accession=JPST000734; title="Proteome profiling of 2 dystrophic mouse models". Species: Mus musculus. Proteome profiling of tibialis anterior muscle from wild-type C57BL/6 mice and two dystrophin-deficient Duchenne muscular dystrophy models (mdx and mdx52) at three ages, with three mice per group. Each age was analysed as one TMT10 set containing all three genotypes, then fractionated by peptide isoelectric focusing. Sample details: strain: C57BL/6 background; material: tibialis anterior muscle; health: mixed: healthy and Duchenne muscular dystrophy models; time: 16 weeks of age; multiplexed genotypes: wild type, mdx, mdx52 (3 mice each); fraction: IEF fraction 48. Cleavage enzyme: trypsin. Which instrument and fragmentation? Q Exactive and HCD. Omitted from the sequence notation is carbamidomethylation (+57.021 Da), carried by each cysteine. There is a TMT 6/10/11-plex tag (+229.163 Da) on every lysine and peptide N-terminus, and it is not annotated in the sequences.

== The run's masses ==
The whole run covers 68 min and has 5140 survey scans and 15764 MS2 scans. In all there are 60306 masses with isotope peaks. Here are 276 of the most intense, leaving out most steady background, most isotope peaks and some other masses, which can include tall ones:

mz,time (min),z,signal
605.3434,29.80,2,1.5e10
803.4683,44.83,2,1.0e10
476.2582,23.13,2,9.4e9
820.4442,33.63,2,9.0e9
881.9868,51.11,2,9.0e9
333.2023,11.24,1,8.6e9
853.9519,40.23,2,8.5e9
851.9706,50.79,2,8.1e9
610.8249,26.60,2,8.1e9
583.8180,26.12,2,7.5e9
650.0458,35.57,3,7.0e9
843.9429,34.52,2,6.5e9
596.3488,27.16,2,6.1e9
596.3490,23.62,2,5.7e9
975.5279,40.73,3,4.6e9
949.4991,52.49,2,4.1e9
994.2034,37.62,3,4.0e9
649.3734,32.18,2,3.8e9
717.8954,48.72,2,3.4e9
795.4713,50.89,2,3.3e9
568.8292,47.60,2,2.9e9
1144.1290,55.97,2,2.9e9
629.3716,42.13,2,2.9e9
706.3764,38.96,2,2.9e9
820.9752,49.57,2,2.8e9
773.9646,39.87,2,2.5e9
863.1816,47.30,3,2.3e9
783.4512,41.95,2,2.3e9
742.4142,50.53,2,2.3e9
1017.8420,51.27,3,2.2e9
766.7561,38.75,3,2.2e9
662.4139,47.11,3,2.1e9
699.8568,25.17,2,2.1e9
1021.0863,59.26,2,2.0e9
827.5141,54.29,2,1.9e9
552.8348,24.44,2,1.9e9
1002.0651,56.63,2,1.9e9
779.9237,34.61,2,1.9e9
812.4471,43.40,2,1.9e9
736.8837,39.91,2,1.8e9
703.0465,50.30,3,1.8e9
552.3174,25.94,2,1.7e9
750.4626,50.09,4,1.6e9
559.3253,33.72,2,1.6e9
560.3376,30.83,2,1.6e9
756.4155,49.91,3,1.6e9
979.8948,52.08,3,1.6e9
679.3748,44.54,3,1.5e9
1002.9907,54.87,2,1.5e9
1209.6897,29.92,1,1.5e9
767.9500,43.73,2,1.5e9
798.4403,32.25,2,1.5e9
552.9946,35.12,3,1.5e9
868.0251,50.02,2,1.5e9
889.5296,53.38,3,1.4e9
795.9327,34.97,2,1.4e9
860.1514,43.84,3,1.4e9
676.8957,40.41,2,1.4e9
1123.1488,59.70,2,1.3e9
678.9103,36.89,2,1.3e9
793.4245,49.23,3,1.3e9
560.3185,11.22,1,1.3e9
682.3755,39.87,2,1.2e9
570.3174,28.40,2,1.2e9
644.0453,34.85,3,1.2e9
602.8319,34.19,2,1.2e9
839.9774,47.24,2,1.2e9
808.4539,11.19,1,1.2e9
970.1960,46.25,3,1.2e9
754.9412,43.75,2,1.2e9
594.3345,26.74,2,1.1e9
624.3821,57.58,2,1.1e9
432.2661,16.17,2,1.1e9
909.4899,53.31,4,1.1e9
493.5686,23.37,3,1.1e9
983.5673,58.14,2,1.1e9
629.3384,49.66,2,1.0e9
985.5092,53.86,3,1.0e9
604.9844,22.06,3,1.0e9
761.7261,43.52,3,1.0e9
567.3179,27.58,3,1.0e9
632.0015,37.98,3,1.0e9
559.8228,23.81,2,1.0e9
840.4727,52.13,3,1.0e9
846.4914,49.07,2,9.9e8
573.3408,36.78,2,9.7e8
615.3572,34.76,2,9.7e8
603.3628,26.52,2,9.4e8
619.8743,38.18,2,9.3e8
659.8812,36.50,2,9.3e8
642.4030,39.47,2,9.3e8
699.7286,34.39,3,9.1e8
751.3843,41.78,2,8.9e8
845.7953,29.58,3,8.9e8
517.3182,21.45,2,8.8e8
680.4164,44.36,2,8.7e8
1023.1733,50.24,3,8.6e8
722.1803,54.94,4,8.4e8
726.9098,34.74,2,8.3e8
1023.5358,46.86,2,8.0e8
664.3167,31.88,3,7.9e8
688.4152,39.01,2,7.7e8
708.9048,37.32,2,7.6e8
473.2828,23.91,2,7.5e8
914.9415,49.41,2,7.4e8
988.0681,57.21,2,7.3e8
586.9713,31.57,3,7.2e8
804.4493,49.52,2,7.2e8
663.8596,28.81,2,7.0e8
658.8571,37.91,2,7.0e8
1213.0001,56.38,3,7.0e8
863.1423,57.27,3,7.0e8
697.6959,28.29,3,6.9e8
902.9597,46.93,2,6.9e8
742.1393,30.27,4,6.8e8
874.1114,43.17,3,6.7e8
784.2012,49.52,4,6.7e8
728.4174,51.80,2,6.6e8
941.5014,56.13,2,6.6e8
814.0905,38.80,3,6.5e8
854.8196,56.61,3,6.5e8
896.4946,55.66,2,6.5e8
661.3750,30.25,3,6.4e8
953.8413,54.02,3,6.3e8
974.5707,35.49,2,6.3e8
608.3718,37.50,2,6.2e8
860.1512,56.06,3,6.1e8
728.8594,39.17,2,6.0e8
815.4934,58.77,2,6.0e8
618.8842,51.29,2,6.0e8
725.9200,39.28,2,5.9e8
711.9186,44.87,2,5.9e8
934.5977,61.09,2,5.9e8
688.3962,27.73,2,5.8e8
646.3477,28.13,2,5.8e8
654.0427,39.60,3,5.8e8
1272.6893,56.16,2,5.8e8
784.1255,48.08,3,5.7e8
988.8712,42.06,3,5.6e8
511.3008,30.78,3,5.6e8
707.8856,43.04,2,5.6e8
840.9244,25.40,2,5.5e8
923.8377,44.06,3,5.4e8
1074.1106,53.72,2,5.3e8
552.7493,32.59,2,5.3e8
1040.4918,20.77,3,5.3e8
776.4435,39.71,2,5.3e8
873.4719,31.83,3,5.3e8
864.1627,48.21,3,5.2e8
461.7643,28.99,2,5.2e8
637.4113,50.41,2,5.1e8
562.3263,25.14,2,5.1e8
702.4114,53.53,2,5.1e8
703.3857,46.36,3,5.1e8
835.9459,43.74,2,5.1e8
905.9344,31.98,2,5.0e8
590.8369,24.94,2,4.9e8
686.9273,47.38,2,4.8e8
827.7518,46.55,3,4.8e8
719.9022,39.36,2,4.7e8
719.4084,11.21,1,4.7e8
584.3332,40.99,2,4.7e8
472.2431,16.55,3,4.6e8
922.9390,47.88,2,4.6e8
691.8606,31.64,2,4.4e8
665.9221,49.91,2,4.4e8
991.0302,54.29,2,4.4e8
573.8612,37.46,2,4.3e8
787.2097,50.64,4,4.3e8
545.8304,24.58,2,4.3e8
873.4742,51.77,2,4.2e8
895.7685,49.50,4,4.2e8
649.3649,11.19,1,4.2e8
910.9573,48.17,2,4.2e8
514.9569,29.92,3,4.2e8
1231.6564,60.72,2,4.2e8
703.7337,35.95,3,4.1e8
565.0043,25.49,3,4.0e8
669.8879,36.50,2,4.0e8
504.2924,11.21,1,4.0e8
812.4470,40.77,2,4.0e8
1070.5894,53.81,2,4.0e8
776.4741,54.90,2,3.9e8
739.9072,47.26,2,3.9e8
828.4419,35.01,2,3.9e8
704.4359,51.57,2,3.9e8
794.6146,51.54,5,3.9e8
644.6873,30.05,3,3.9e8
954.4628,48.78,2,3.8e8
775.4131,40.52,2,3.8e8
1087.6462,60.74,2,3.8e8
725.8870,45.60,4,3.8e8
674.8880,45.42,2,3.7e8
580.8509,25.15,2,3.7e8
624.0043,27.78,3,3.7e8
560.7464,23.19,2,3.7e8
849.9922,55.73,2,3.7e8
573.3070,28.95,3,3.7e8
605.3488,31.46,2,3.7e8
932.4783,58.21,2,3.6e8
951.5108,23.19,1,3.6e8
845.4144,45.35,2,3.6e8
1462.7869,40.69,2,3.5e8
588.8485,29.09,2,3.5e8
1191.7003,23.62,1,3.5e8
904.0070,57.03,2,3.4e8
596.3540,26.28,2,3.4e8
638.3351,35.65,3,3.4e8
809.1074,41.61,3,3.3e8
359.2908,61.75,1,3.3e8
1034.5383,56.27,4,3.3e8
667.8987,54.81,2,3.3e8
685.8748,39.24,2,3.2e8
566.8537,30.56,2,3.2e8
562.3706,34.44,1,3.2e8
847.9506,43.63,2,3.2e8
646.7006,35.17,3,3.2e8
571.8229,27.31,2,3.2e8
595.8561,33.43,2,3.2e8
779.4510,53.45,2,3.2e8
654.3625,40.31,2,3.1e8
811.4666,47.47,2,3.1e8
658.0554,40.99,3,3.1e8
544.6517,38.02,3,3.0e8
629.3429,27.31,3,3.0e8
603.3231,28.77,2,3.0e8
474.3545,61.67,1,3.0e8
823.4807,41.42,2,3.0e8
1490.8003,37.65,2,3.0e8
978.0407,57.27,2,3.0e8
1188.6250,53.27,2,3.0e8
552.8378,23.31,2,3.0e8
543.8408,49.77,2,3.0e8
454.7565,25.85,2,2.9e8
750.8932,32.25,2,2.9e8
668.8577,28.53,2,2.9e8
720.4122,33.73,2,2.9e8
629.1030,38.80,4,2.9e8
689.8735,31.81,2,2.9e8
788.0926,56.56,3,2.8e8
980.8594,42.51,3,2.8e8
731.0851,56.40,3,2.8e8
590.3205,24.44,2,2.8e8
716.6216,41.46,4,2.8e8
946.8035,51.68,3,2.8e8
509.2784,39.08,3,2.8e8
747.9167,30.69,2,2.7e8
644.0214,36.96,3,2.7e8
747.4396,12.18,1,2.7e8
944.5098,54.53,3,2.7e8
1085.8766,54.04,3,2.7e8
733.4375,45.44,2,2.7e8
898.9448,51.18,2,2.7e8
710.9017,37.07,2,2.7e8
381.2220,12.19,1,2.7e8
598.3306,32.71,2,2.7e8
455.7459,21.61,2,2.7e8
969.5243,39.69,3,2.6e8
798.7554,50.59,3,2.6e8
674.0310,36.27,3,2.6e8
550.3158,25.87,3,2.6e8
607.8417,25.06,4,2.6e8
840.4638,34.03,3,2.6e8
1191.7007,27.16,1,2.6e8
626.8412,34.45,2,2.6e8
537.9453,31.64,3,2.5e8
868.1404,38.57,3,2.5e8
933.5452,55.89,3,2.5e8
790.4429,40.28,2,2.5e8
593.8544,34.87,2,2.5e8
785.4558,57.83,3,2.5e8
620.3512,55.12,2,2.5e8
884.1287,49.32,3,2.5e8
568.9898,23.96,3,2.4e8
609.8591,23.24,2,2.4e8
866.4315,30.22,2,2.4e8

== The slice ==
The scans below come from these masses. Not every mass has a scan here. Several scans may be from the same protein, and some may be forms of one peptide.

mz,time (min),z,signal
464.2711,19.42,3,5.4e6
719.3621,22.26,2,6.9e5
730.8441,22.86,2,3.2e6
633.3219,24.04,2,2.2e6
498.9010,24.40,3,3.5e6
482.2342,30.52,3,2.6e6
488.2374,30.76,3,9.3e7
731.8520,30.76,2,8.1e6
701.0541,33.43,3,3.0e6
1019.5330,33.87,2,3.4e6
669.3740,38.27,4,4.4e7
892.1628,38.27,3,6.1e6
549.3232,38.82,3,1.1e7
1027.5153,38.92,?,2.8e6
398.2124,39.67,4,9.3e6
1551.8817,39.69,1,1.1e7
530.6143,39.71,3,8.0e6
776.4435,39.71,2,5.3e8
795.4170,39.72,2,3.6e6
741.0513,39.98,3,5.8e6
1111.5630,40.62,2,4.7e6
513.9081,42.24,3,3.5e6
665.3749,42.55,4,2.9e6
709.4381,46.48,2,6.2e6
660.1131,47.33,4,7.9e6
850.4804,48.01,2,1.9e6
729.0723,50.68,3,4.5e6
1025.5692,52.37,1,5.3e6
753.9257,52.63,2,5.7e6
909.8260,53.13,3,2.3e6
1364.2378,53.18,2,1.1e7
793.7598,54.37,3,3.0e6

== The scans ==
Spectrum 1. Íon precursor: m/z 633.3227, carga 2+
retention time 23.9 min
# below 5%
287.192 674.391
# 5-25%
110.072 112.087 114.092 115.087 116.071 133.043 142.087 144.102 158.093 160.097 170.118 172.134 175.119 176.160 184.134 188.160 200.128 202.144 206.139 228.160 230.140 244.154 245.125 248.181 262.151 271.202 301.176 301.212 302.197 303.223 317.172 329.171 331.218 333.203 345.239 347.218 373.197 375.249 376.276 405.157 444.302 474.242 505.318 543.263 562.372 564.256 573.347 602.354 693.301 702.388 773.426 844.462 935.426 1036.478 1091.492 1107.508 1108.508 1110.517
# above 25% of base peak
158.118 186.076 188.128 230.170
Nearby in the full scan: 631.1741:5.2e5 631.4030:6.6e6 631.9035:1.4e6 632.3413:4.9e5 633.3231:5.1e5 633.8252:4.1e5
Match: TIEEAACSR
Confidence: firm, 99%
Alternatives: none in contention
From: Nestin (Nes, Q6P5H2)
Peak identities: 175.12 -> y1, 262.15 -> y2, 564.26 -> y5, 693.30 -> y6, 935.43 -> y8, 331.22 -> b1, 444.30 -> b2, 573.35 -> b3, 702.39 -> b4, 773.43 -> b5, 844.46 -> b6, 158.09 -> y1-17, 245.13 -> y2-17, 405.16 -> y3-17, 303.22 -> a1, 674.39 -> a4, 112.09 -> R-17 immonium, 133.04 -> C(cam) immonium, 230.17 -> tag ion

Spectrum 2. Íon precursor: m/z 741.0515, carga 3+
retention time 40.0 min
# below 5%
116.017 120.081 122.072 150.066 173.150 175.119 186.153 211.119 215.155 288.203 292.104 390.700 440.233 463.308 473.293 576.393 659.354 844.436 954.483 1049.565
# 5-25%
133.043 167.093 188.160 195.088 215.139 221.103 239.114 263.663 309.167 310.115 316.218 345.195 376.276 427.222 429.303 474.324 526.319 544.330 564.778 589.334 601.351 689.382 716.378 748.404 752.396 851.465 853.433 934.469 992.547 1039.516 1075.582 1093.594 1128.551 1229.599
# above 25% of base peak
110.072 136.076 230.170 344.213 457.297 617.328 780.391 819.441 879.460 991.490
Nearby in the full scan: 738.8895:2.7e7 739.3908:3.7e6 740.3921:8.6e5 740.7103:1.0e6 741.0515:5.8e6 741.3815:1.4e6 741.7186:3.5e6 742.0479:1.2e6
Match: NICYVITHGDAKDQE
Confidence: firm, 99%
Alternatives: none in contention
From: Myosin regulatory light chain 11 (Myl11, P97457)
Peak identities: 748.40 -> y4, 819.44 -> y5, 934.47 -> y6, 991.49 -> y7, 1128.55 -> y8, 564.78 -> y8^2, 1229.60 -> y9, 344.21 -> b1, 457.30 -> b2, 617.33 -> b3, 780.39 -> b4, 879.46 -> b5, 992.55 -> b6, 1093.59 -> b7, 1075.58 -> b7-18, 316.22 -> a1, 429.30 -> a2, 589.33 -> a3, 752.40 -> a4, 851.47 -> a5, 167.09 -> int(HG-28), 195.09 -> int(HG), 211.12 -> int(TH-28), 215.14 -> int(IT), 221.10 -> int(TH-18), 239.11 -> int(TH), 310.12 -> int(HGD), 473.29 -> int(KD), 544.33 -> int(DAK), 601.35 -> int(KDQ), 659.35 -> int(DAKD), 110.07 -> H immonium, 133.04 -> C(cam) immonium, 136.08 -> Y immonium, 230.17 -> tag ion

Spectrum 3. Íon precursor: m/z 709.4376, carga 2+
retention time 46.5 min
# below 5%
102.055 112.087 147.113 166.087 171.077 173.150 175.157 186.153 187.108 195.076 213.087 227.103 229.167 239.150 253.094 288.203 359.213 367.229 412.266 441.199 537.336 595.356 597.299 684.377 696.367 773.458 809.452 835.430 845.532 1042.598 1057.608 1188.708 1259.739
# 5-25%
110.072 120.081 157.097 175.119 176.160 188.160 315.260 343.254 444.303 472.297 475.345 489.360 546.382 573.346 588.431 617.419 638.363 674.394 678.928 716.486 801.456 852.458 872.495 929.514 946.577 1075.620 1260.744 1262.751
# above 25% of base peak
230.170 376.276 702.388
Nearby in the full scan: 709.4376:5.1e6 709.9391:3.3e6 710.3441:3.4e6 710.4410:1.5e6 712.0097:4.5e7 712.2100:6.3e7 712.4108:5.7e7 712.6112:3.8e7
Match: IETEVAGLK
Confidence: firm, 99%
Alternatives: none in contention
From: Mitochondrial calcium uniporter regulator 1 (Mcur1, Q9CXD6)
Peak identities: 376.28 -> y1, 489.36 -> y2, 546.38 -> y3, 617.42 -> y4, 716.49 -> y5, 845.53 -> y6, 946.58 -> y7, 1075.62 -> y8, 343.25 -> b1, 472.30 -> b2, 573.35 -> b3, 702.39 -> b4, 801.46 -> b5, 872.50 -> b6, 929.51 -> b7, 1042.60 -> b8, 1057.61 -> y8-18, 684.38 -> b4-18, 315.26 -> a1, 444.30 -> a2, 674.39 -> a4, 773.46 -> a5, 102.06 -> E immonium, 230.17 -> tag ion

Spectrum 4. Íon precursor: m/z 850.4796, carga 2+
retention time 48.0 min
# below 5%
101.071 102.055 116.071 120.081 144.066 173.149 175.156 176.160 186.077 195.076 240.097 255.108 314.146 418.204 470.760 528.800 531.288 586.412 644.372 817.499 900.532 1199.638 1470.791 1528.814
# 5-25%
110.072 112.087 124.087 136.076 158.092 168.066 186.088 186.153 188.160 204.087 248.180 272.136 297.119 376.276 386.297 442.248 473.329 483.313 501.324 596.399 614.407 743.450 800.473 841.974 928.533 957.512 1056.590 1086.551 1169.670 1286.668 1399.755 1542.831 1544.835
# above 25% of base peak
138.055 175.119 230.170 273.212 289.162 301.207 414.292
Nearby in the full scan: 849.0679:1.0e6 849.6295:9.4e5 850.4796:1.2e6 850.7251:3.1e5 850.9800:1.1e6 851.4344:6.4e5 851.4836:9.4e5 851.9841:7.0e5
Match: ALSLEGQQLIENR
Confidence: firm, 99%
Alternatives: none in contention
From: Guanine nucleotide exchange factor DBS (Mcf2l, Q64096)
Peak identities: 175.12 -> y1, 289.16 -> y2, 418.20 -> y3, 531.29 -> y4, 644.37 -> y5, 957.51 -> y8, 1086.55 -> y9, 1199.64 -> y10, 1286.67 -> y11, 1399.76 -> y12, 301.21 -> b1, 414.29 -> b2, 501.32 -> b3, 614.41 -> b4, 743.45 -> b5, 800.47 -> b6, 928.53 -> b7, 1056.59 -> b8, 1169.67 -> b9, 158.09 -> y1-17, 272.14 -> y2-17, 483.31 -> b3-18, 596.40 -> b4-18, 273.21 -> a1, 386.30 -> a2, 473.33 -> a3, 586.41 -> a4, 900.53 -> a7, 841.97 -> precursor-17^2, 186.09 -> int(GQ), 314.15 -> int(GQQ), 101.07 -> Q immonium, 102.06 -> E immonium, 112.09 -> R-17 immonium, 230.17 -> tag ion

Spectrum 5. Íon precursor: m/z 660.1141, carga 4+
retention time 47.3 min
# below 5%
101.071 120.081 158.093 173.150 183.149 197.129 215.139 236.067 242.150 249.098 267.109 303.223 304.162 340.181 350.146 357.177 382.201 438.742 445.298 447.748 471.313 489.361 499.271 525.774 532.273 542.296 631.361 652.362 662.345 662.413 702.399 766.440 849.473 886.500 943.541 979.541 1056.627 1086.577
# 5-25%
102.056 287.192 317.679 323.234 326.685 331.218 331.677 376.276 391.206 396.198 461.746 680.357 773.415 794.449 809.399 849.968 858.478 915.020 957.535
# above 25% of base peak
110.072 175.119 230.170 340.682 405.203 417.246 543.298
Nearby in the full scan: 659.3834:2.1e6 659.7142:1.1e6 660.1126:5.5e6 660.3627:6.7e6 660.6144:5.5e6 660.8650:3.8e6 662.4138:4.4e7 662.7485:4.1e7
Match: TPDHEIQGSKEALIQDLER
Confidence: firm, 99%
Alternatives: none in contention
From: Myotilin (Myot, Q9JIF9)
Peak identities: 175.12 -> y1, 304.16 -> y2, 417.25 -> y3, 532.27 -> y4, 773.42 -> y6, 886.50 -> y7, 957.54 -> y8, 1086.58 -> y9, 794.45 -> y12^2, 858.48 -> y13^2, 915.02 -> y14^2, 979.54 -> y15^2, 331.22 -> b1, 543.30 -> b3, 680.36 -> b4, 340.68 -> b4^2, 809.40 -> b5, 405.20 -> b5^2, 461.75 -> b6^2, 525.77 -> b7^2, 158.09 -> y1-17, 849.47 -> y13-18^2, 849.97 -> y13-17^2, 662.35 -> b4-18, 331.68 -> b4-18^2, 396.20 -> b5-18^2, 303.22 -> a1, 652.36 -> a4, 242.15 -> int(IQ), 249.10 -> int(HE-18), 267.11 -> int(HE), 350.15 -> int(PDH), 357.18 -> int(IQD), 445.30 -> int(SK), 631.36 -> int(GSKE), 101.07 -> Q immonium, 102.06 -> E immonium, 110.07 -> H immonium, 230.17 -> tag ion

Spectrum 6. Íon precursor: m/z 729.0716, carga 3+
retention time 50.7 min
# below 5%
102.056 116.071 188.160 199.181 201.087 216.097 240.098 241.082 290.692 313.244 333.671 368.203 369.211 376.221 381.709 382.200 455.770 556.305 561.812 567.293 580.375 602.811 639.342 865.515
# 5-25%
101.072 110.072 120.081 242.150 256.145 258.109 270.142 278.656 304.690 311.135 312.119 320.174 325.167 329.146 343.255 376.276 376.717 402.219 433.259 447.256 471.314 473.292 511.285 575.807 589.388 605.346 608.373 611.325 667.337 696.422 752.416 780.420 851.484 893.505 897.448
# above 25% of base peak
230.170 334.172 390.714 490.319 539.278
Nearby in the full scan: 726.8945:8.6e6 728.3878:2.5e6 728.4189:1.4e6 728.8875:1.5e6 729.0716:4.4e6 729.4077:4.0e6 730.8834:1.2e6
Match: GDHQLIQEALVFDNK
Confidence: firm, 99%
Alternatives: none in contention
From: Alpha-actinin-2 (Actn2, Q9JI91)
Peak identities: 376.28 -> y1, 490.32 -> y2, 605.35 -> y3, 752.42 -> y4, 851.48 -> y5, 402.22 -> b2, 539.28 -> b3, 270.14 -> b3^2, 667.34 -> b4, 334.17 -> b4^2, 780.42 -> b5, 390.71 -> b5^2, 893.51 -> b6, 447.26 -> b6^2, 511.29 -> b7^2, 575.81 -> b8^2, 611.33 -> b9^2, 473.29 -> y2-17, 325.17 -> b4-18^2, 381.71 -> b5-18^2, 382.20 -> b5-17^2, 567.29 -> b8-17^2, 602.81 -> b9-17^2, 639.34 -> a4, 865.52 -> a6, 201.09 -> int(EA), 240.10 -> int(QE-18), 242.15 -> int(QL), 258.11 -> int(QE), 311.14 -> int(QEA-18), 329.15 -> int(QEA), 101.07 -> Q immonium, 102.06 -> E immonium, 110.07 -> H immonium, 120.08 -> F immonium, 230.17 -> tag ion

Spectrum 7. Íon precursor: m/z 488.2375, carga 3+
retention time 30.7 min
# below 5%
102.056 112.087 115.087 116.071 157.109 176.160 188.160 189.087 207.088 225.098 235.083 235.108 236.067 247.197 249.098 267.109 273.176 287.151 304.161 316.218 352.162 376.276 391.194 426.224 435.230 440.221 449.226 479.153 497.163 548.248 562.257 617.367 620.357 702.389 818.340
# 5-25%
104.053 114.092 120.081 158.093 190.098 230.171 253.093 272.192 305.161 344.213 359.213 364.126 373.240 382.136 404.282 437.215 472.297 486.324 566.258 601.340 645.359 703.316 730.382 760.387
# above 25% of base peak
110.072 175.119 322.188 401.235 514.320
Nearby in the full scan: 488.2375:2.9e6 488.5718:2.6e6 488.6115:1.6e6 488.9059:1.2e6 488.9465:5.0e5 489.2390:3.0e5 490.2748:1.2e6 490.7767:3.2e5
Match: NGLMDHEDFR
Confidence: firm, 99%
Alternatives: none in contention
From: Alpha-actinin-2 (Actn2, Q9JI91)
Peak identities: 175.12 -> y1, 322.19 -> y2, 437.22 -> y3, 566.26 -> y4, 703.32 -> y5, 352.16 -> y5^2, 818.34 -> y6, 344.21 -> b1, 401.24 -> b2, 514.32 -> b3, 645.36 -> b4, 760.39 -> b5, 449.23 -> b6^2, 157.11 -> y1-18, 158.09 -> y1-17, 305.16 -> y2-17, 548.25 -> y4-18, 440.22 -> b6-18^2, 562.26 -> b8-18^2, 316.22 -> a1, 373.24 -> a2, 486.32 -> a3, 617.37 -> a4, 225.10 -> int(DH-28), 249.10 -> int(HE-18), 253.09 -> int(DH), 267.11 -> int(HE), 364.13 -> int(DHE-18), 382.14 -> int(DHE), 497.16 -> int(DHED), 102.06 -> E immonium, 104.05 -> M immonium, 110.07 -> H immonium, 112.09 -> R-17 immonium, 120.08 -> F immonium, 230.17 -> tag ion

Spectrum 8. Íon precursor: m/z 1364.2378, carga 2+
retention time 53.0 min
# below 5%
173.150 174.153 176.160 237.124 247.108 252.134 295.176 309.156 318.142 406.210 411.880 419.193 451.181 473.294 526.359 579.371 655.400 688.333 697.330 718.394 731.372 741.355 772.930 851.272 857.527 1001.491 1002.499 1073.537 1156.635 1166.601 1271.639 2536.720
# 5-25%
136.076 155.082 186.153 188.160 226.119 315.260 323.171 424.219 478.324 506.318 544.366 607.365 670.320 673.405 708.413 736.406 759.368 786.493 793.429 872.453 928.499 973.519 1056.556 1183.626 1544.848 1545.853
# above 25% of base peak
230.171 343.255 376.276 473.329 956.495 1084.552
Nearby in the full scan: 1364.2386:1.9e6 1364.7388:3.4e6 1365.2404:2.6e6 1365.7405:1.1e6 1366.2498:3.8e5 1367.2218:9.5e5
Match: LYTEGYQVPPGATYTAIEAPK
Confidence: firm, 99%
Alternatives: none in contention
From: NADH dehydrogenase [ubiquinone] iron-sulfur protein 2, mitochondrial (Ndufs2, Q91WD5)
Peak identities: 376.28 -> y1, 473.33 -> y2, 544.37 -> y3, 673.41 -> y4, 786.49 -> y5, 857.53 -> y6, 1544.85 -> y13, 772.93 -> y13^2, 343.26 -> b1, 506.32 -> b2, 607.37 -> b3, 736.41 -> b4, 793.43 -> b5, 956.50 -> b6, 1084.55 -> b7, 1183.63 -> b8, 526.36 -> y3-18, 655.40 -> y4-18, 718.39 -> b4-18, 1166.60 -> b8-17, 315.26 -> a1, 478.32 -> a2, 579.37 -> a3, 708.41 -> a4, 928.50 -> a6, 1056.56 -> a7, 155.08 -> int(PG), 226.12 -> int(PGA), 252.13 -> int(PPG), 323.17 -> int(PPGA), 424.22 -> int(PPGAT), 451.18 -> int(YTEG), 136.08 -> Y immonium, 230.17 -> tag ion, 1545.85 -> y13+i

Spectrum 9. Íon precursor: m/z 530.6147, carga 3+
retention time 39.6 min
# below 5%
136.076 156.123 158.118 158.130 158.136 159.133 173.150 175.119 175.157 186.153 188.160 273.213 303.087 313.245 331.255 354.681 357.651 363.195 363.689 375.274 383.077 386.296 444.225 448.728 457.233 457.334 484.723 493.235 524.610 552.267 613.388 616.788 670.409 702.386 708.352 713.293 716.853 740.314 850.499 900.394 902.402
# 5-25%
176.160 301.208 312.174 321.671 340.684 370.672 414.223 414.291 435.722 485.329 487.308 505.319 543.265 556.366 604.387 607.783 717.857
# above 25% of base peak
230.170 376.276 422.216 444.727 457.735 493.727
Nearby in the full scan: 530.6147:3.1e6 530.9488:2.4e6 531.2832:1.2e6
Match: ALAAGGYDVEK, carrying a calcium ion in place of two protons (+37.947 Da) at an undetermined site
Confidence: good, 90%
Alternatives: none in contention
From: Histone H1.5 (H1-5, P43276)
Peak identities: 376.28 -> y1, 505.32 -> y2, 604.39 -> y3, 301.21 -> b1, 414.29 -> b2, 485.33 -> b3, 556.37 -> b4, 613.39 -> b5, 670.41 -> b6, 487.31 -> y2-18, 370.67 -> y4-17^2, 273.21 -> a1, 386.30 -> a2, 457.33 -> a3, 524.61 -> precursor-18^3, 136.08 -> Y immonium, 230.17 -> tag ion

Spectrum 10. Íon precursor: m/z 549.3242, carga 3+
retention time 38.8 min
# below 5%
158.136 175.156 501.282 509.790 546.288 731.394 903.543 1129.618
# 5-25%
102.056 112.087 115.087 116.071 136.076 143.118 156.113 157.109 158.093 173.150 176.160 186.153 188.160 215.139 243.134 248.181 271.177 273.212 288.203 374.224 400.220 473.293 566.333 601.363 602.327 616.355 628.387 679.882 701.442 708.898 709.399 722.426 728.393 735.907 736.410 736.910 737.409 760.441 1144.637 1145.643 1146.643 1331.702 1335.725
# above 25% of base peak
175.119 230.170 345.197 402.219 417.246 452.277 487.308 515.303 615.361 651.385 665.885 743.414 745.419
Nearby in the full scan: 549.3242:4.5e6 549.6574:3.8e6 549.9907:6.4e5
Match: unknown

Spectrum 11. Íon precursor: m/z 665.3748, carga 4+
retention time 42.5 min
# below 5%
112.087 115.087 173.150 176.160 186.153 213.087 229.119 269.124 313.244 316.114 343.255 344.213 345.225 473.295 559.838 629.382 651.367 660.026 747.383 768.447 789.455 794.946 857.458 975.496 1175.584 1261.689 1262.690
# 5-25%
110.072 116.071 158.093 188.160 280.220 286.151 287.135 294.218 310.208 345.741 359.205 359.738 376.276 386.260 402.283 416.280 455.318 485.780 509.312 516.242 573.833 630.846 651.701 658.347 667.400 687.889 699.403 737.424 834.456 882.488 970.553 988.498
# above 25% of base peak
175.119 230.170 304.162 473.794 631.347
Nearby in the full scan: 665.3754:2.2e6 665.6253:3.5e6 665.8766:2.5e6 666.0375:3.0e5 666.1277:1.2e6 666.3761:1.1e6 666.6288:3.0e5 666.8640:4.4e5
Match: KMLDAEDIVNTPKPDER
Confidence: firm, 99%
Alternatives: none in contention
From: Alpha-actinin-2 (Actn2, Q9JI91)
Peak identities: 175.12 -> y1, 304.16 -> y2, 516.24 -> y4, 970.55 -> y6, 485.78 -> y6^2, 699.40 -> y10^2, 294.22 -> b1^2, 359.74 -> b2^2, 416.28 -> b3^2, 473.79 -> b4^2, 509.31 -> b5^2, 573.83 -> b6^2, 1261.69 -> b7, 631.35 -> b7^2, 687.89 -> b8^2, 737.42 -> b9^2, 158.09 -> y1-17, 286.15 -> y2-18, 287.14 -> y2-17, 213.09 -> int(PD), 229.12 -> int(LD), 316.11 -> int(DAE), 455.32 -> int(PK), 667.40 -> int(PKPD), 112.09 -> R-17 immonium, 230.17 -> tag ion, 1262.69 -> b7+i

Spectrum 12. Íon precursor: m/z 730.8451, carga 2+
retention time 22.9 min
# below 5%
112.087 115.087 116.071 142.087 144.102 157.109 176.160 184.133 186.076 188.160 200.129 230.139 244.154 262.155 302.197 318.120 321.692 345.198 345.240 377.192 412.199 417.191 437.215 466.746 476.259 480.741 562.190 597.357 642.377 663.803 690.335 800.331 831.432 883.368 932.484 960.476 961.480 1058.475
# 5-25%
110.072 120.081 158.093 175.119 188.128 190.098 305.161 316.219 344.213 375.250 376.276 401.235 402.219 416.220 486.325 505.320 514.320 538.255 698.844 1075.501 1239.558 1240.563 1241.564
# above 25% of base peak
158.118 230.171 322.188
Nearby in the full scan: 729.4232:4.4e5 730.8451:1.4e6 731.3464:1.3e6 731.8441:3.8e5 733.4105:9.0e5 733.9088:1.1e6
Compared with scan 7, this peptide measures about 2.02 Da lighter. The peaks in common include that scan's b1, b2, b3, y1, y2 and y3.
Match: NGLM[Oxidation]D[Dehydrated]HEDFR
Confidence: fair, 75%
Alternatives: NGLM[Oxidation]DHE[Dehydrated]DFR - speculative, 10%; something unlisted - speculative, 15%
The fragments leave the site open.
From: Alpha-actinin-2 (Actn2, Q9JI91)
Peak identities under the best match: 175.12 -> y1, 322.19 -> y2, 437.22 -> y3, 800.33 -> y6, 344.21 -> b1, 401.24 -> b2, 514.32 -> b3, 157.11 -> y1-18, 158.09 -> y1-17, 305.16 -> y2-17, 883.37 -> y7-64, 597.36 -> b4-64, 831.43 -> b6-64, 960.48 -> b7-64, 1075.50 -> b8-64, 316.22 -> a1, 486.33 -> a3, 698.84 -> precursor-64^2, 110.07 -> H immonium, 112.09 -> R-17 immonium, 120.08 -> F immonium, 230.17 -> tag ion, 961.48 -> b7-64+i

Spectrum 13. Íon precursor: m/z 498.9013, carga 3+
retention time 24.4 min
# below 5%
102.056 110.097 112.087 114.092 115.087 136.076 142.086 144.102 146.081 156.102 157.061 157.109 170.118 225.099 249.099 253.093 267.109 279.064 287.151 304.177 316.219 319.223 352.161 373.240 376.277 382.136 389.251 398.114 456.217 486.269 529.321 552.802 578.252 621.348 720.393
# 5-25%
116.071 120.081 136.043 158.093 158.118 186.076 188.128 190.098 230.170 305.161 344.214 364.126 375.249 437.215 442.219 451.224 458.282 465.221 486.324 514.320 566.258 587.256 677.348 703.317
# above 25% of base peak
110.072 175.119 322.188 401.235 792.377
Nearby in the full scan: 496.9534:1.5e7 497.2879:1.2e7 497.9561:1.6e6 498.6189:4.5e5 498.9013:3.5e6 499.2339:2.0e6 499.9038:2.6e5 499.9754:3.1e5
Against scan 7, this peptide measures about 31.99 Da heavier. Recurring here: that scan's b2, b3, y1, y2, y3, y4, y5 and y5^2. Moved by the same mass, divided by the ion's charge: scan 7's b4 to 677.35, b5 to 792.38, b6^2 to 465.22.
Match: NGLM[Dioxidation]DHEDFR
Confidence: good, 90%
Alternatives: none in contention
From: Alpha-actinin-2 (Actn2, Q9JI91)
Peak identities: 175.12 -> y1, 322.19 -> y2, 437.22 -> y3, 566.26 -> y4, 703.32 -> y5, 352.16 -> y5^2, 344.21 -> b1, 401.24 -> b2, 514.32 -> b3, 677.35 -> b4, 792.38 -> b5, 465.22 -> b6^2, 587.26 -> b8^2, 157.11 -> y1-18, 158.09 -> y1-17, 304.18 -> y2-18, 305.16 -> y2-17, 456.22 -> b6-18^2, 578.25 -> b8-18^2, 316.22 -> a1, 373.24 -> a2, 486.32 -> a3, 225.10 -> int(DH-28), 249.10 -> int(HE-18), 253.09 -> int(DH), 267.11 -> int(HE), 279.06 -> int(M[Dioxidation]D), 364.13 -> int(DHE-18), 382.14 -> int(DHE), 102.06 -> E immonium, 110.07 -> H immonium, 112.09 -> R-17 immonium, 120.08 -> F immonium, 230.17 -> tag ion

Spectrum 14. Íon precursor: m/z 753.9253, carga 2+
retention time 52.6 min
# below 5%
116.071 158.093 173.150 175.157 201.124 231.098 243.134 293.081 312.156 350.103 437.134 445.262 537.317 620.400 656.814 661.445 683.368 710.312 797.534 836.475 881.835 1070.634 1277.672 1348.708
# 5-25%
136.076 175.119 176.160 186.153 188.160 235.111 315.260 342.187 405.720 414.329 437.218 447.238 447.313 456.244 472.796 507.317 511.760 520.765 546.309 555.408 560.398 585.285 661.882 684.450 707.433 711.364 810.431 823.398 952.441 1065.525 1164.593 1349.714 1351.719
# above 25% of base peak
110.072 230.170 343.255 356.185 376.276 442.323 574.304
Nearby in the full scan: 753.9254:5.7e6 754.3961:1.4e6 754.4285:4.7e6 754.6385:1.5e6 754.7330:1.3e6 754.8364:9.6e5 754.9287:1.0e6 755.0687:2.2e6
Match: LVLELSGEM[Dioxidation]VR
Confidence: good, 90%
Alternatives: none in contention
From: NADH dehydrogenase [ubiquinone] iron-sulfur protein 2, mitochondrial (Ndufs2, Q91WD5)
Peak identities: 175.12 -> y1, 437.22 -> y3, 710.31 -> y6, 823.40 -> y7, 952.44 -> y8, 1065.53 -> y9, 1164.59 -> y10, 343.26 -> b1, 442.32 -> b2, 555.41 -> b3, 684.45 -> b4, 797.53 -> b5, 1070.63 -> b8, 158.09 -> y1-17, 315.26 -> a1, 414.33 -> a2, 350.10 -> int(GEM[Dioxidation]), 437.13 -> int(SGEM[Dioxidation]), 230.17 -> tag ion

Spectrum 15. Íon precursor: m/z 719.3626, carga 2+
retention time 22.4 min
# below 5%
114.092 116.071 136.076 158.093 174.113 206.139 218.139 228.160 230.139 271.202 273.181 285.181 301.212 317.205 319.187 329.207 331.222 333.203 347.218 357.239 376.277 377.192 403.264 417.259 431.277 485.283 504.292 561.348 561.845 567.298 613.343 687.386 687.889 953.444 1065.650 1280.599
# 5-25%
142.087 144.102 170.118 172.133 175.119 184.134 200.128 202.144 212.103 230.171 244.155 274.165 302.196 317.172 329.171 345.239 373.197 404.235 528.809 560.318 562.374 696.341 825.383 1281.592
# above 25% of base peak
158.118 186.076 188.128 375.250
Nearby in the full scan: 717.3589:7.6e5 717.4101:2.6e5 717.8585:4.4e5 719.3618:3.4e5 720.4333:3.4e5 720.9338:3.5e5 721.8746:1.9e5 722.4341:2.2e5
Match: SSYEEQPNVR
Confidence: good, 90%
Alternatives: none in contention
From: Transmembrane protein 231 (Tmem231, Q3U284)
Peak identities: 175.12 -> y1, 485.28 -> y4, 613.34 -> y5, 317.21 -> b1, 404.24 -> b2, 567.30 -> b3, 696.34 -> b4, 825.38 -> b5, 953.44 -> b6, 158.09 -> y1-17, 136.08 -> Y immonium, 230.17 -> tag ion

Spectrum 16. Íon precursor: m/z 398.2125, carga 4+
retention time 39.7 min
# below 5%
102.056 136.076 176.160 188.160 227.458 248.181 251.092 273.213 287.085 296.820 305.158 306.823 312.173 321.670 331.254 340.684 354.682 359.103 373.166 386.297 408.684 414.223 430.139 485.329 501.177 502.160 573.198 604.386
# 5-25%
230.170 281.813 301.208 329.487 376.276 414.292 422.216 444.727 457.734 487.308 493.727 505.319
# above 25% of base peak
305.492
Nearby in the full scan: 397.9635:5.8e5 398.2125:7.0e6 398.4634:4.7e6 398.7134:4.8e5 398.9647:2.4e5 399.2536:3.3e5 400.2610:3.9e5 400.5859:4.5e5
The same neutral mass as scan 9, in a different charge state and at about the same time. The peaks in common include scan 9's b1, b2, b3, y1, y2 and y3.
Match: ALAAGGYDVEK, carrying a calcium ion in place of two protons (+37.947 Da) at an undetermined site
Confidence: good, 90%
Alternatives: none in contention
From: Histone H1.5 (H1-5, P43276)
Peak identities: 376.28 -> y1, 505.32 -> y2, 604.39 -> y3, 301.21 -> b1, 414.29 -> b2, 485.33 -> b3, 487.31 -> y2-18, 273.21 -> a1, 386.30 -> a2, 102.06 -> E immonium, 136.08 -> Y immonium, 230.17 -> tag ion

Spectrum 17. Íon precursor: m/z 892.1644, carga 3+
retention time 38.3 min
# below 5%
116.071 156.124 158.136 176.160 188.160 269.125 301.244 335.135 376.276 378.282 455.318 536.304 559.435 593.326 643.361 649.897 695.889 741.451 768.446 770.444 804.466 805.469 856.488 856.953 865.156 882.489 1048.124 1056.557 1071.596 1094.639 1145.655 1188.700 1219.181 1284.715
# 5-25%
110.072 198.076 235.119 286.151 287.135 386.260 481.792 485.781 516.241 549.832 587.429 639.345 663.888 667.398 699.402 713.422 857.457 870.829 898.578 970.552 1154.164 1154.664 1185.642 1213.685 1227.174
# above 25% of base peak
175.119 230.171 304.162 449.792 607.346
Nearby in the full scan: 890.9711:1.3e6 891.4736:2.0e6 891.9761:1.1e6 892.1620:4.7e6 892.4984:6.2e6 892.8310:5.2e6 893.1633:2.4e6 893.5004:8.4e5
Relative to scan 11, the neutral mass is about 16.00 Da heavier. The peaks in common include that scan's y1, y2, y4, y6, y6^2 and y10^2. Moved by the same mass, divided by the ion's charge: scan 11's b4^2 to 481.79, b7^2 to 639.35, b8^2 to 695.89.
Match: KM[Oxidation]LDAEDIVNTPKPDER
Confidence: firm, 99%
Alternatives: none in contention
From: Alpha-actinin-2 (Actn2, Q9JI91)
Peak identities: 175.12 -> y1, 304.16 -> y2, 516.24 -> y4, 970.55 -> y6, 485.78 -> y6^2, 1071.60 -> y7, 536.30 -> y7^2, 1185.64 -> y8, 593.33 -> y8^2, 1284.72 -> y9, 699.40 -> y10^2, 856.95 -> y13^2, 587.43 -> b1, 481.79 -> b4^2, 639.35 -> b7^2, 695.89 -> b8^2, 286.15 -> y2-18, 287.14 -> y2-17, 898.58 -> b4-64, 1213.69 -> b7-64, 559.44 -> a1, 870.83 -> precursor-64^3, 455.32 -> int(PK), 667.40 -> int(PKPD), 230.17 -> tag ion, 857.46 -> y13^2+i

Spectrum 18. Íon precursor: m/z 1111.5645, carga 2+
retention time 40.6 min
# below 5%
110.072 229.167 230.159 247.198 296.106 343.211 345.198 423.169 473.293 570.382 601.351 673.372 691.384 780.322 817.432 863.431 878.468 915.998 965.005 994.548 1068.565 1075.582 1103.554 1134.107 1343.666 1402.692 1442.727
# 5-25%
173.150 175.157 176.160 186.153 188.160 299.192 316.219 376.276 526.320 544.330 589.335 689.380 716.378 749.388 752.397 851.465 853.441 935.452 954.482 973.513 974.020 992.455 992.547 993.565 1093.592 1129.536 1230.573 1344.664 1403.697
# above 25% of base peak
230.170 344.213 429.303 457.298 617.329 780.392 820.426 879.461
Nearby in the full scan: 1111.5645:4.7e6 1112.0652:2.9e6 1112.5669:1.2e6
Against scan 2, the neutral mass is about 0.98 Da heavier. Shared peaks include that scan's b1, b2, b3, b4, b5, b6 and b7. Shifted by that mass: that scan's y4 to 749.39, y5 to 820.43, y6 to 935.45, y8 to 1129.54, y9 to 1230.57.
Match: NICYVITHGDAKDQ[Deamidated]E
Confidence: firm, 98%
Alternatives: none in contention
From: Myosin regulatory light chain 11 (Myl11, P97457)
Peak identities: 749.39 -> y4, 820.43 -> y5, 935.45 -> y6, 1129.54 -> y8, 1230.57 -> y9, 1343.67 -> y10, 1442.73 -> y11, 344.21 -> b1, 457.30 -> b2, 617.33 -> b3, 780.39 -> b4, 879.46 -> b5, 992.55 -> b6, 1093.59 -> b7, 1402.69 -> b10, 916.00 -> b12^2, 973.51 -> b13^2, 1075.58 -> b7-18, 965.01 -> b13-17^2, 316.22 -> a1, 429.30 -> a2, 589.34 -> a3, 752.40 -> a4, 851.47 -> a5, 423.17 -> int(CYV), 473.29 -> int(KD), 544.33 -> int(DAK), 601.35 -> int(GDAK), 673.37 -> int(AKDQ[Deamidated]), 110.07 -> H immonium, 230.17 -> tag ion, 974.02 -> b13^2+i, 1344.66 -> y10+i, 1403.70 -> b10+i

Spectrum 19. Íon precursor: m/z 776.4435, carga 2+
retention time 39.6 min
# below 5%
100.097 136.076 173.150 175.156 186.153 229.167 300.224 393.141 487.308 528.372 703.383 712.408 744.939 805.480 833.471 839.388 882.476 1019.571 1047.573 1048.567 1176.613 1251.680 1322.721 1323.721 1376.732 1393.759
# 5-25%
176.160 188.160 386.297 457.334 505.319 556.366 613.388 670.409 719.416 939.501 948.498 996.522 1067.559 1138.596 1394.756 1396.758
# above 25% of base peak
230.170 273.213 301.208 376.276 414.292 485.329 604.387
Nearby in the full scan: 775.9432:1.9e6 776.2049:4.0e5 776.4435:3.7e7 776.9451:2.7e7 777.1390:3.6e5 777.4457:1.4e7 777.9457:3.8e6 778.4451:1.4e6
Compared with scan 16, the neutral mass is about 37.95 Da lighter. Recurring here: that scan's b1, b2, b3, y1, y2 and y3.
Match: ALAAGGYDVEK
Confidence: firm, 99%
Alternatives: none in contention
From: Histone H1.5 (H1-5, P43276)
Peak identities: 376.28 -> y1, 505.32 -> y2, 604.39 -> y3, 719.42 -> y4, 882.48 -> y5, 939.50 -> y6, 996.52 -> y7, 1067.56 -> y8, 1138.60 -> y9, 1251.68 -> y10, 301.21 -> b1, 414.29 -> b2, 485.33 -> b3, 556.37 -> b4, 613.39 -> b5, 670.41 -> b6, 833.47 -> b7, 948.50 -> b8, 1047.57 -> b9, 1176.61 -> b10, 487.31 -> y2-18, 273.21 -> a1, 386.30 -> a2, 457.33 -> a3, 528.37 -> a4, 805.48 -> a7, 1019.57 -> a9, 393.14 -> int(GGYD), 136.08 -> Y immonium, 230.17 -> tag ion

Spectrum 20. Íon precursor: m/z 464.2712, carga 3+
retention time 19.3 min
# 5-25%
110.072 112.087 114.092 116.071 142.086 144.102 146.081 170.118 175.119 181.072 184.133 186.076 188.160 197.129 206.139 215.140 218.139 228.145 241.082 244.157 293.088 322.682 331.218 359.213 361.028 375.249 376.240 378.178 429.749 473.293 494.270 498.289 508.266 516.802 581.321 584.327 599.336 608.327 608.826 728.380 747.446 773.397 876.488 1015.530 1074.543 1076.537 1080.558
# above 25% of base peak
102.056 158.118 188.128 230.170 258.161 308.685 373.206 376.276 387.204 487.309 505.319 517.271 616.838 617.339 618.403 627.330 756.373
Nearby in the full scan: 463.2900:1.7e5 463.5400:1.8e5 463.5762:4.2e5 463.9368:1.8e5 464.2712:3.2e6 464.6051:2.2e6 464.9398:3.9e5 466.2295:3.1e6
Match: ERQ[Deamidated]EIEK
Confidence: tentative, 50%
Alternatives: EREEIEK - tentative, 45%
Different peptides fit this precursor.
From: RNA-binding protein 25 (Rbm25, B2RY56) (or a close relative), if the peptide is right
Peak identities under the best match: 376.28 -> y1, 505.32 -> y2, 618.40 -> y3, 747.45 -> y4, 876.49 -> y5, 516.80 -> y6^2, 359.21 -> b1, 258.16 -> b2^2, 322.68 -> b3^2, 773.40 -> b4, 387.20 -> b4^2, 1015.53 -> b6, 508.27 -> b6^2, 487.31 -> y2-18, 244.16 -> y2-18^2, 498.29 -> b2-17, 627.33 -> b3-17, 756.37 -> b4-17, 331.22 -> a1, 102.06 -> E immonium, 112.09 -> R-17 immonium, 230.17 -> tag ion

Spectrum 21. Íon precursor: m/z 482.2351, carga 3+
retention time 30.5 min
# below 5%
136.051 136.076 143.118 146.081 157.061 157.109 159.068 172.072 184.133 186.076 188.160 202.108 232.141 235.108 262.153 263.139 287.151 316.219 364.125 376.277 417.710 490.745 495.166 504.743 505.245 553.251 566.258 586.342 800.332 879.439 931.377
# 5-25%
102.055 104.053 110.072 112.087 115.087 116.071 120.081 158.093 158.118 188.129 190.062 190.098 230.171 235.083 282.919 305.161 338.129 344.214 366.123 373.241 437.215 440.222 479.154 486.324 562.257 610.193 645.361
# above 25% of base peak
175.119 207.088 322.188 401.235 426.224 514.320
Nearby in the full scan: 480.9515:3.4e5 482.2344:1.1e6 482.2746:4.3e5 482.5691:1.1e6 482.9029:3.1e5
Against scan 7, the neutral mass is about 18.01 Da lighter. Shared peaks include scan 7's b1, b2, b3, b4, y1, y2, y3 and y4. Shifted by that mass, divided by the ion's charge: scan 7's b6^2 to 440.22, y6 to 800.33.
Match: NGLMD[Dehydrated]HEDFR
Confidence: good, 90%
Alternatives: none in contention
From: Alpha-actinin-2 (Actn2, Q9JI91)
Peak identities: 175.12 -> y1, 322.19 -> y2, 437.22 -> y3, 566.26 -> y4, 800.33 -> y6, 931.38 -> y7, 344.21 -> b1, 401.24 -> b2, 514.32 -> b3, 645.36 -> b4, 879.44 -> b6, 440.22 -> b6^2, 504.74 -> b7^2, 562.26 -> b8^2, 157.11 -> y1-18, 158.09 -> y1-17, 305.16 -> y2-17, 553.25 -> b8-18^2, 316.22 -> a1, 373.24 -> a2, 486.32 -> a3, 207.09 -> int(D[Dehydrated]H-28), 235.08 -> int(D[Dehydrated]H), 364.13 -> int(D[Dehydrated]HE), 366.12 -> int(MD[Dehydrated]H), 479.15 -> int(D[Dehydrated]HED), 495.17 -> int(MD[Dehydrated]HE), 102.06 -> E immonium, 104.05 -> M immonium, 110.07 -> H immonium, 112.09 -> R-17 immonium, 120.08 -> F immonium, 230.17 -> tag ion

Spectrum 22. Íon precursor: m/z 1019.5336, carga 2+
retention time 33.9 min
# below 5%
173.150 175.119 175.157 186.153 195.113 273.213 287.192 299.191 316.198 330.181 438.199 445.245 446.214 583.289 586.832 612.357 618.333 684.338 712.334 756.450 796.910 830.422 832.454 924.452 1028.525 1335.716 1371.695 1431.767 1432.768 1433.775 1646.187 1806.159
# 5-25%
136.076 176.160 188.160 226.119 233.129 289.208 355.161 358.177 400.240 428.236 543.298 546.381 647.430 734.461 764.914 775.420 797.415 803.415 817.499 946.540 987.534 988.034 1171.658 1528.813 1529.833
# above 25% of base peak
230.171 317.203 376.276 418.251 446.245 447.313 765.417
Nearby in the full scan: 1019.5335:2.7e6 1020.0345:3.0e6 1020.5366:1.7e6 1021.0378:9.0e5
Match: SEPPYPQEM[Oxidation]STVAK
Confidence: firm, 99%
Alternatives: none in contention
From: Ribosomal protein S6 kinase alpha-5 (Rps6ka5, Q8C050)
Peak identities: 376.28 -> y1, 447.31 -> y2, 546.38 -> y3, 647.43 -> y4, 734.46 -> y5, 618.33 -> y9^2, 796.91 -> y12^2, 317.20 -> b1, 446.25 -> b2, 543.30 -> b3, 803.42 -> b5, 1028.53 -> b7, 817.50 -> y6-64, 946.54 -> y7-64, 1171.66 -> y9-64, 1431.77 -> y11-64, 1528.81 -> y12-64, 764.91 -> y12-64^2, 428.24 -> b2-18, 289.21 -> a1, 418.25 -> a2, 775.42 -> a5, 987.53 -> precursor-64^2, 195.11 -> int(PP), 226.12 -> int(PQ), 355.16 -> int(PQE), 358.18 -> int(PPY), 583.29 -> int(PPYPQ), 712.33 -> int(PPYPQE), 136.08 -> Y immonium, 230.17 -> tag ion, 765.42 -> y12-64^2+i, 1432.77 -> y11-64+i, 1433.78 -> y11-64+2i

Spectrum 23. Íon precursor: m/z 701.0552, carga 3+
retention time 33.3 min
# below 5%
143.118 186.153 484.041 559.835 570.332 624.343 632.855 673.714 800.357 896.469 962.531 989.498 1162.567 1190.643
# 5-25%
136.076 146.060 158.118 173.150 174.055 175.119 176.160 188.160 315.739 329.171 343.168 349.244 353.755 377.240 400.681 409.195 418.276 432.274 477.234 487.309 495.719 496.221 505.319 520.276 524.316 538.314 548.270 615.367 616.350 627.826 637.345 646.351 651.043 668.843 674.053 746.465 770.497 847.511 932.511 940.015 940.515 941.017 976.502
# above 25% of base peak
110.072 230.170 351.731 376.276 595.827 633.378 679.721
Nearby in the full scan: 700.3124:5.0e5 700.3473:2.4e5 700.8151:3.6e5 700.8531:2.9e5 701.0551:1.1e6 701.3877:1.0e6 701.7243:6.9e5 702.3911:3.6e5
Match: FKEM[Oxidation]EDTIQEK
Confidence: firm, 99%
Alternatives: none in contention
From: Dystonin (Dst, Q91ZU6)
Peak identities: 376.28 -> y1, 505.32 -> y2, 633.38 -> y3, 746.47 -> y4, 847.51 -> y5, 962.53 -> y6, 377.24 -> b1, 432.27 -> b3^2, 627.83 -> b6^2, 487.31 -> y2-18, 615.37 -> y3-18, 616.35 -> y3-17, 1190.64 -> b6-64, 349.24 -> a1, 679.72 -> precursor-64^3, 230.17 -> tag ion

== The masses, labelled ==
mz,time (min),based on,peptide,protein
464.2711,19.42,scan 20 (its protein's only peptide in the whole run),ERQ[Deamidated]EIEK (only a guess),"Rbm25 (or a close relative), if the peptide is right (rests on one peptide)"
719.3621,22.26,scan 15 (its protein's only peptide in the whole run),SSYEEQPNVR,Tmem231 (rests on one peptide)
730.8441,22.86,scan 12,NGLM[Oxidation]D[Dehydrated]HEDFR (site uncertain),Actn2
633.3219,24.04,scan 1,TIEEAACSR,Nes
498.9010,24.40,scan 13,NGLM[Dioxidation]DHEDFR,Actn2
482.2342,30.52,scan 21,NGLMD[Dehydrated]HEDFR,Actn2
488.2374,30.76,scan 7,NGLMDHEDFR,Actn2
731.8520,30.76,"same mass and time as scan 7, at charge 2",NGLMDHEDFR,Actn2
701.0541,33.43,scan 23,FKEM[Oxidation]EDTIQEK,Dst
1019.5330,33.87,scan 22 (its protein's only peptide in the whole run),SEPPYPQEM[Oxidation]STVAK,Rps6ka5 (rests on one peptide)
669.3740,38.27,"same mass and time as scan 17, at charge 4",KM[Oxidation]LDAEDIVNTPKPDER,Actn2
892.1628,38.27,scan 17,KM[Oxidation]LDAEDIVNTPKPDER,Actn2
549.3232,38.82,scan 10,unknown,-
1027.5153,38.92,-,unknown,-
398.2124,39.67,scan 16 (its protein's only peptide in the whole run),ALAAGGYDVEK with a calcium ion in place of two protons (+37.947 Da); the site is not settled,H1-5 (rests on one peptide)
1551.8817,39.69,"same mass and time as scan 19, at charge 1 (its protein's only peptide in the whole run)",ALAAGGYDVEK,H1-5 (rests on one peptide)
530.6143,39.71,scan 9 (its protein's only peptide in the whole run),ALAAGGYDVEK + a calcium ion in place of two protons (+37.947 Da) (site open),H1-5 (rests on one peptide)
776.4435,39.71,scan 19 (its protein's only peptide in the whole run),ALAAGGYDVEK,H1-5 (rests on one peptide)
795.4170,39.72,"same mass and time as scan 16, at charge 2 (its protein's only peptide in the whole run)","ALAAGGYDVEK, carrying a calcium ion in place of two protons (+37.947 Da) at an undetermined site",H1-5 (rests on one peptide)
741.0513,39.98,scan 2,NICYVITHGDAKDQE,Myl11
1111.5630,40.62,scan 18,NICYVITHGDAKDQ[Deamidated]E,Myl11
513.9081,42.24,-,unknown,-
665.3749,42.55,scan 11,KMLDAEDIVNTPKPDER,Actn2
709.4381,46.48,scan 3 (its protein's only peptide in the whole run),IETEVAGLK,Mcur1 (rests on one peptide)
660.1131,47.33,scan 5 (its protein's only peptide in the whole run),TPDHEIQGSKEALIQDLER,Myot (rests on one peptide)
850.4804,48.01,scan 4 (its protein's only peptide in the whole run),ALSLEGQQLIENR,Mcf2l (rests on one peptide)
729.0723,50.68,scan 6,GDHQLIQEALVFDNK,Actn2
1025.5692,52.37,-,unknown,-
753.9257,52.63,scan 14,LVLELSGEM[Dioxidation]VR,Ndufs2
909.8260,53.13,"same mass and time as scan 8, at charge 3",LYTEGYQVPPGATYTAIEAPK,Ndufs2
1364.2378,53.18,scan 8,LYTEGYQVPPGATYTAIEAPK,Ndufs2
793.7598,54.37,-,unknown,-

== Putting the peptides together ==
- Scans 6, 7, 11, 12, 13, 17 and 21: 3 peptides of Alpha-actinin-2 (Actn2, Q9JI91). These scans cover residues 227-243, 697-711 and 770-779 of its 894 residues.
- Scans 8 and 14: 2 peptides of NADH dehydrogenase [ubiquinone] iron-sulfur protein 2, mitochondrial (Ndufs2, Q91WD5). These scans cover residues 97-107 and 384-404 of its 463 residues.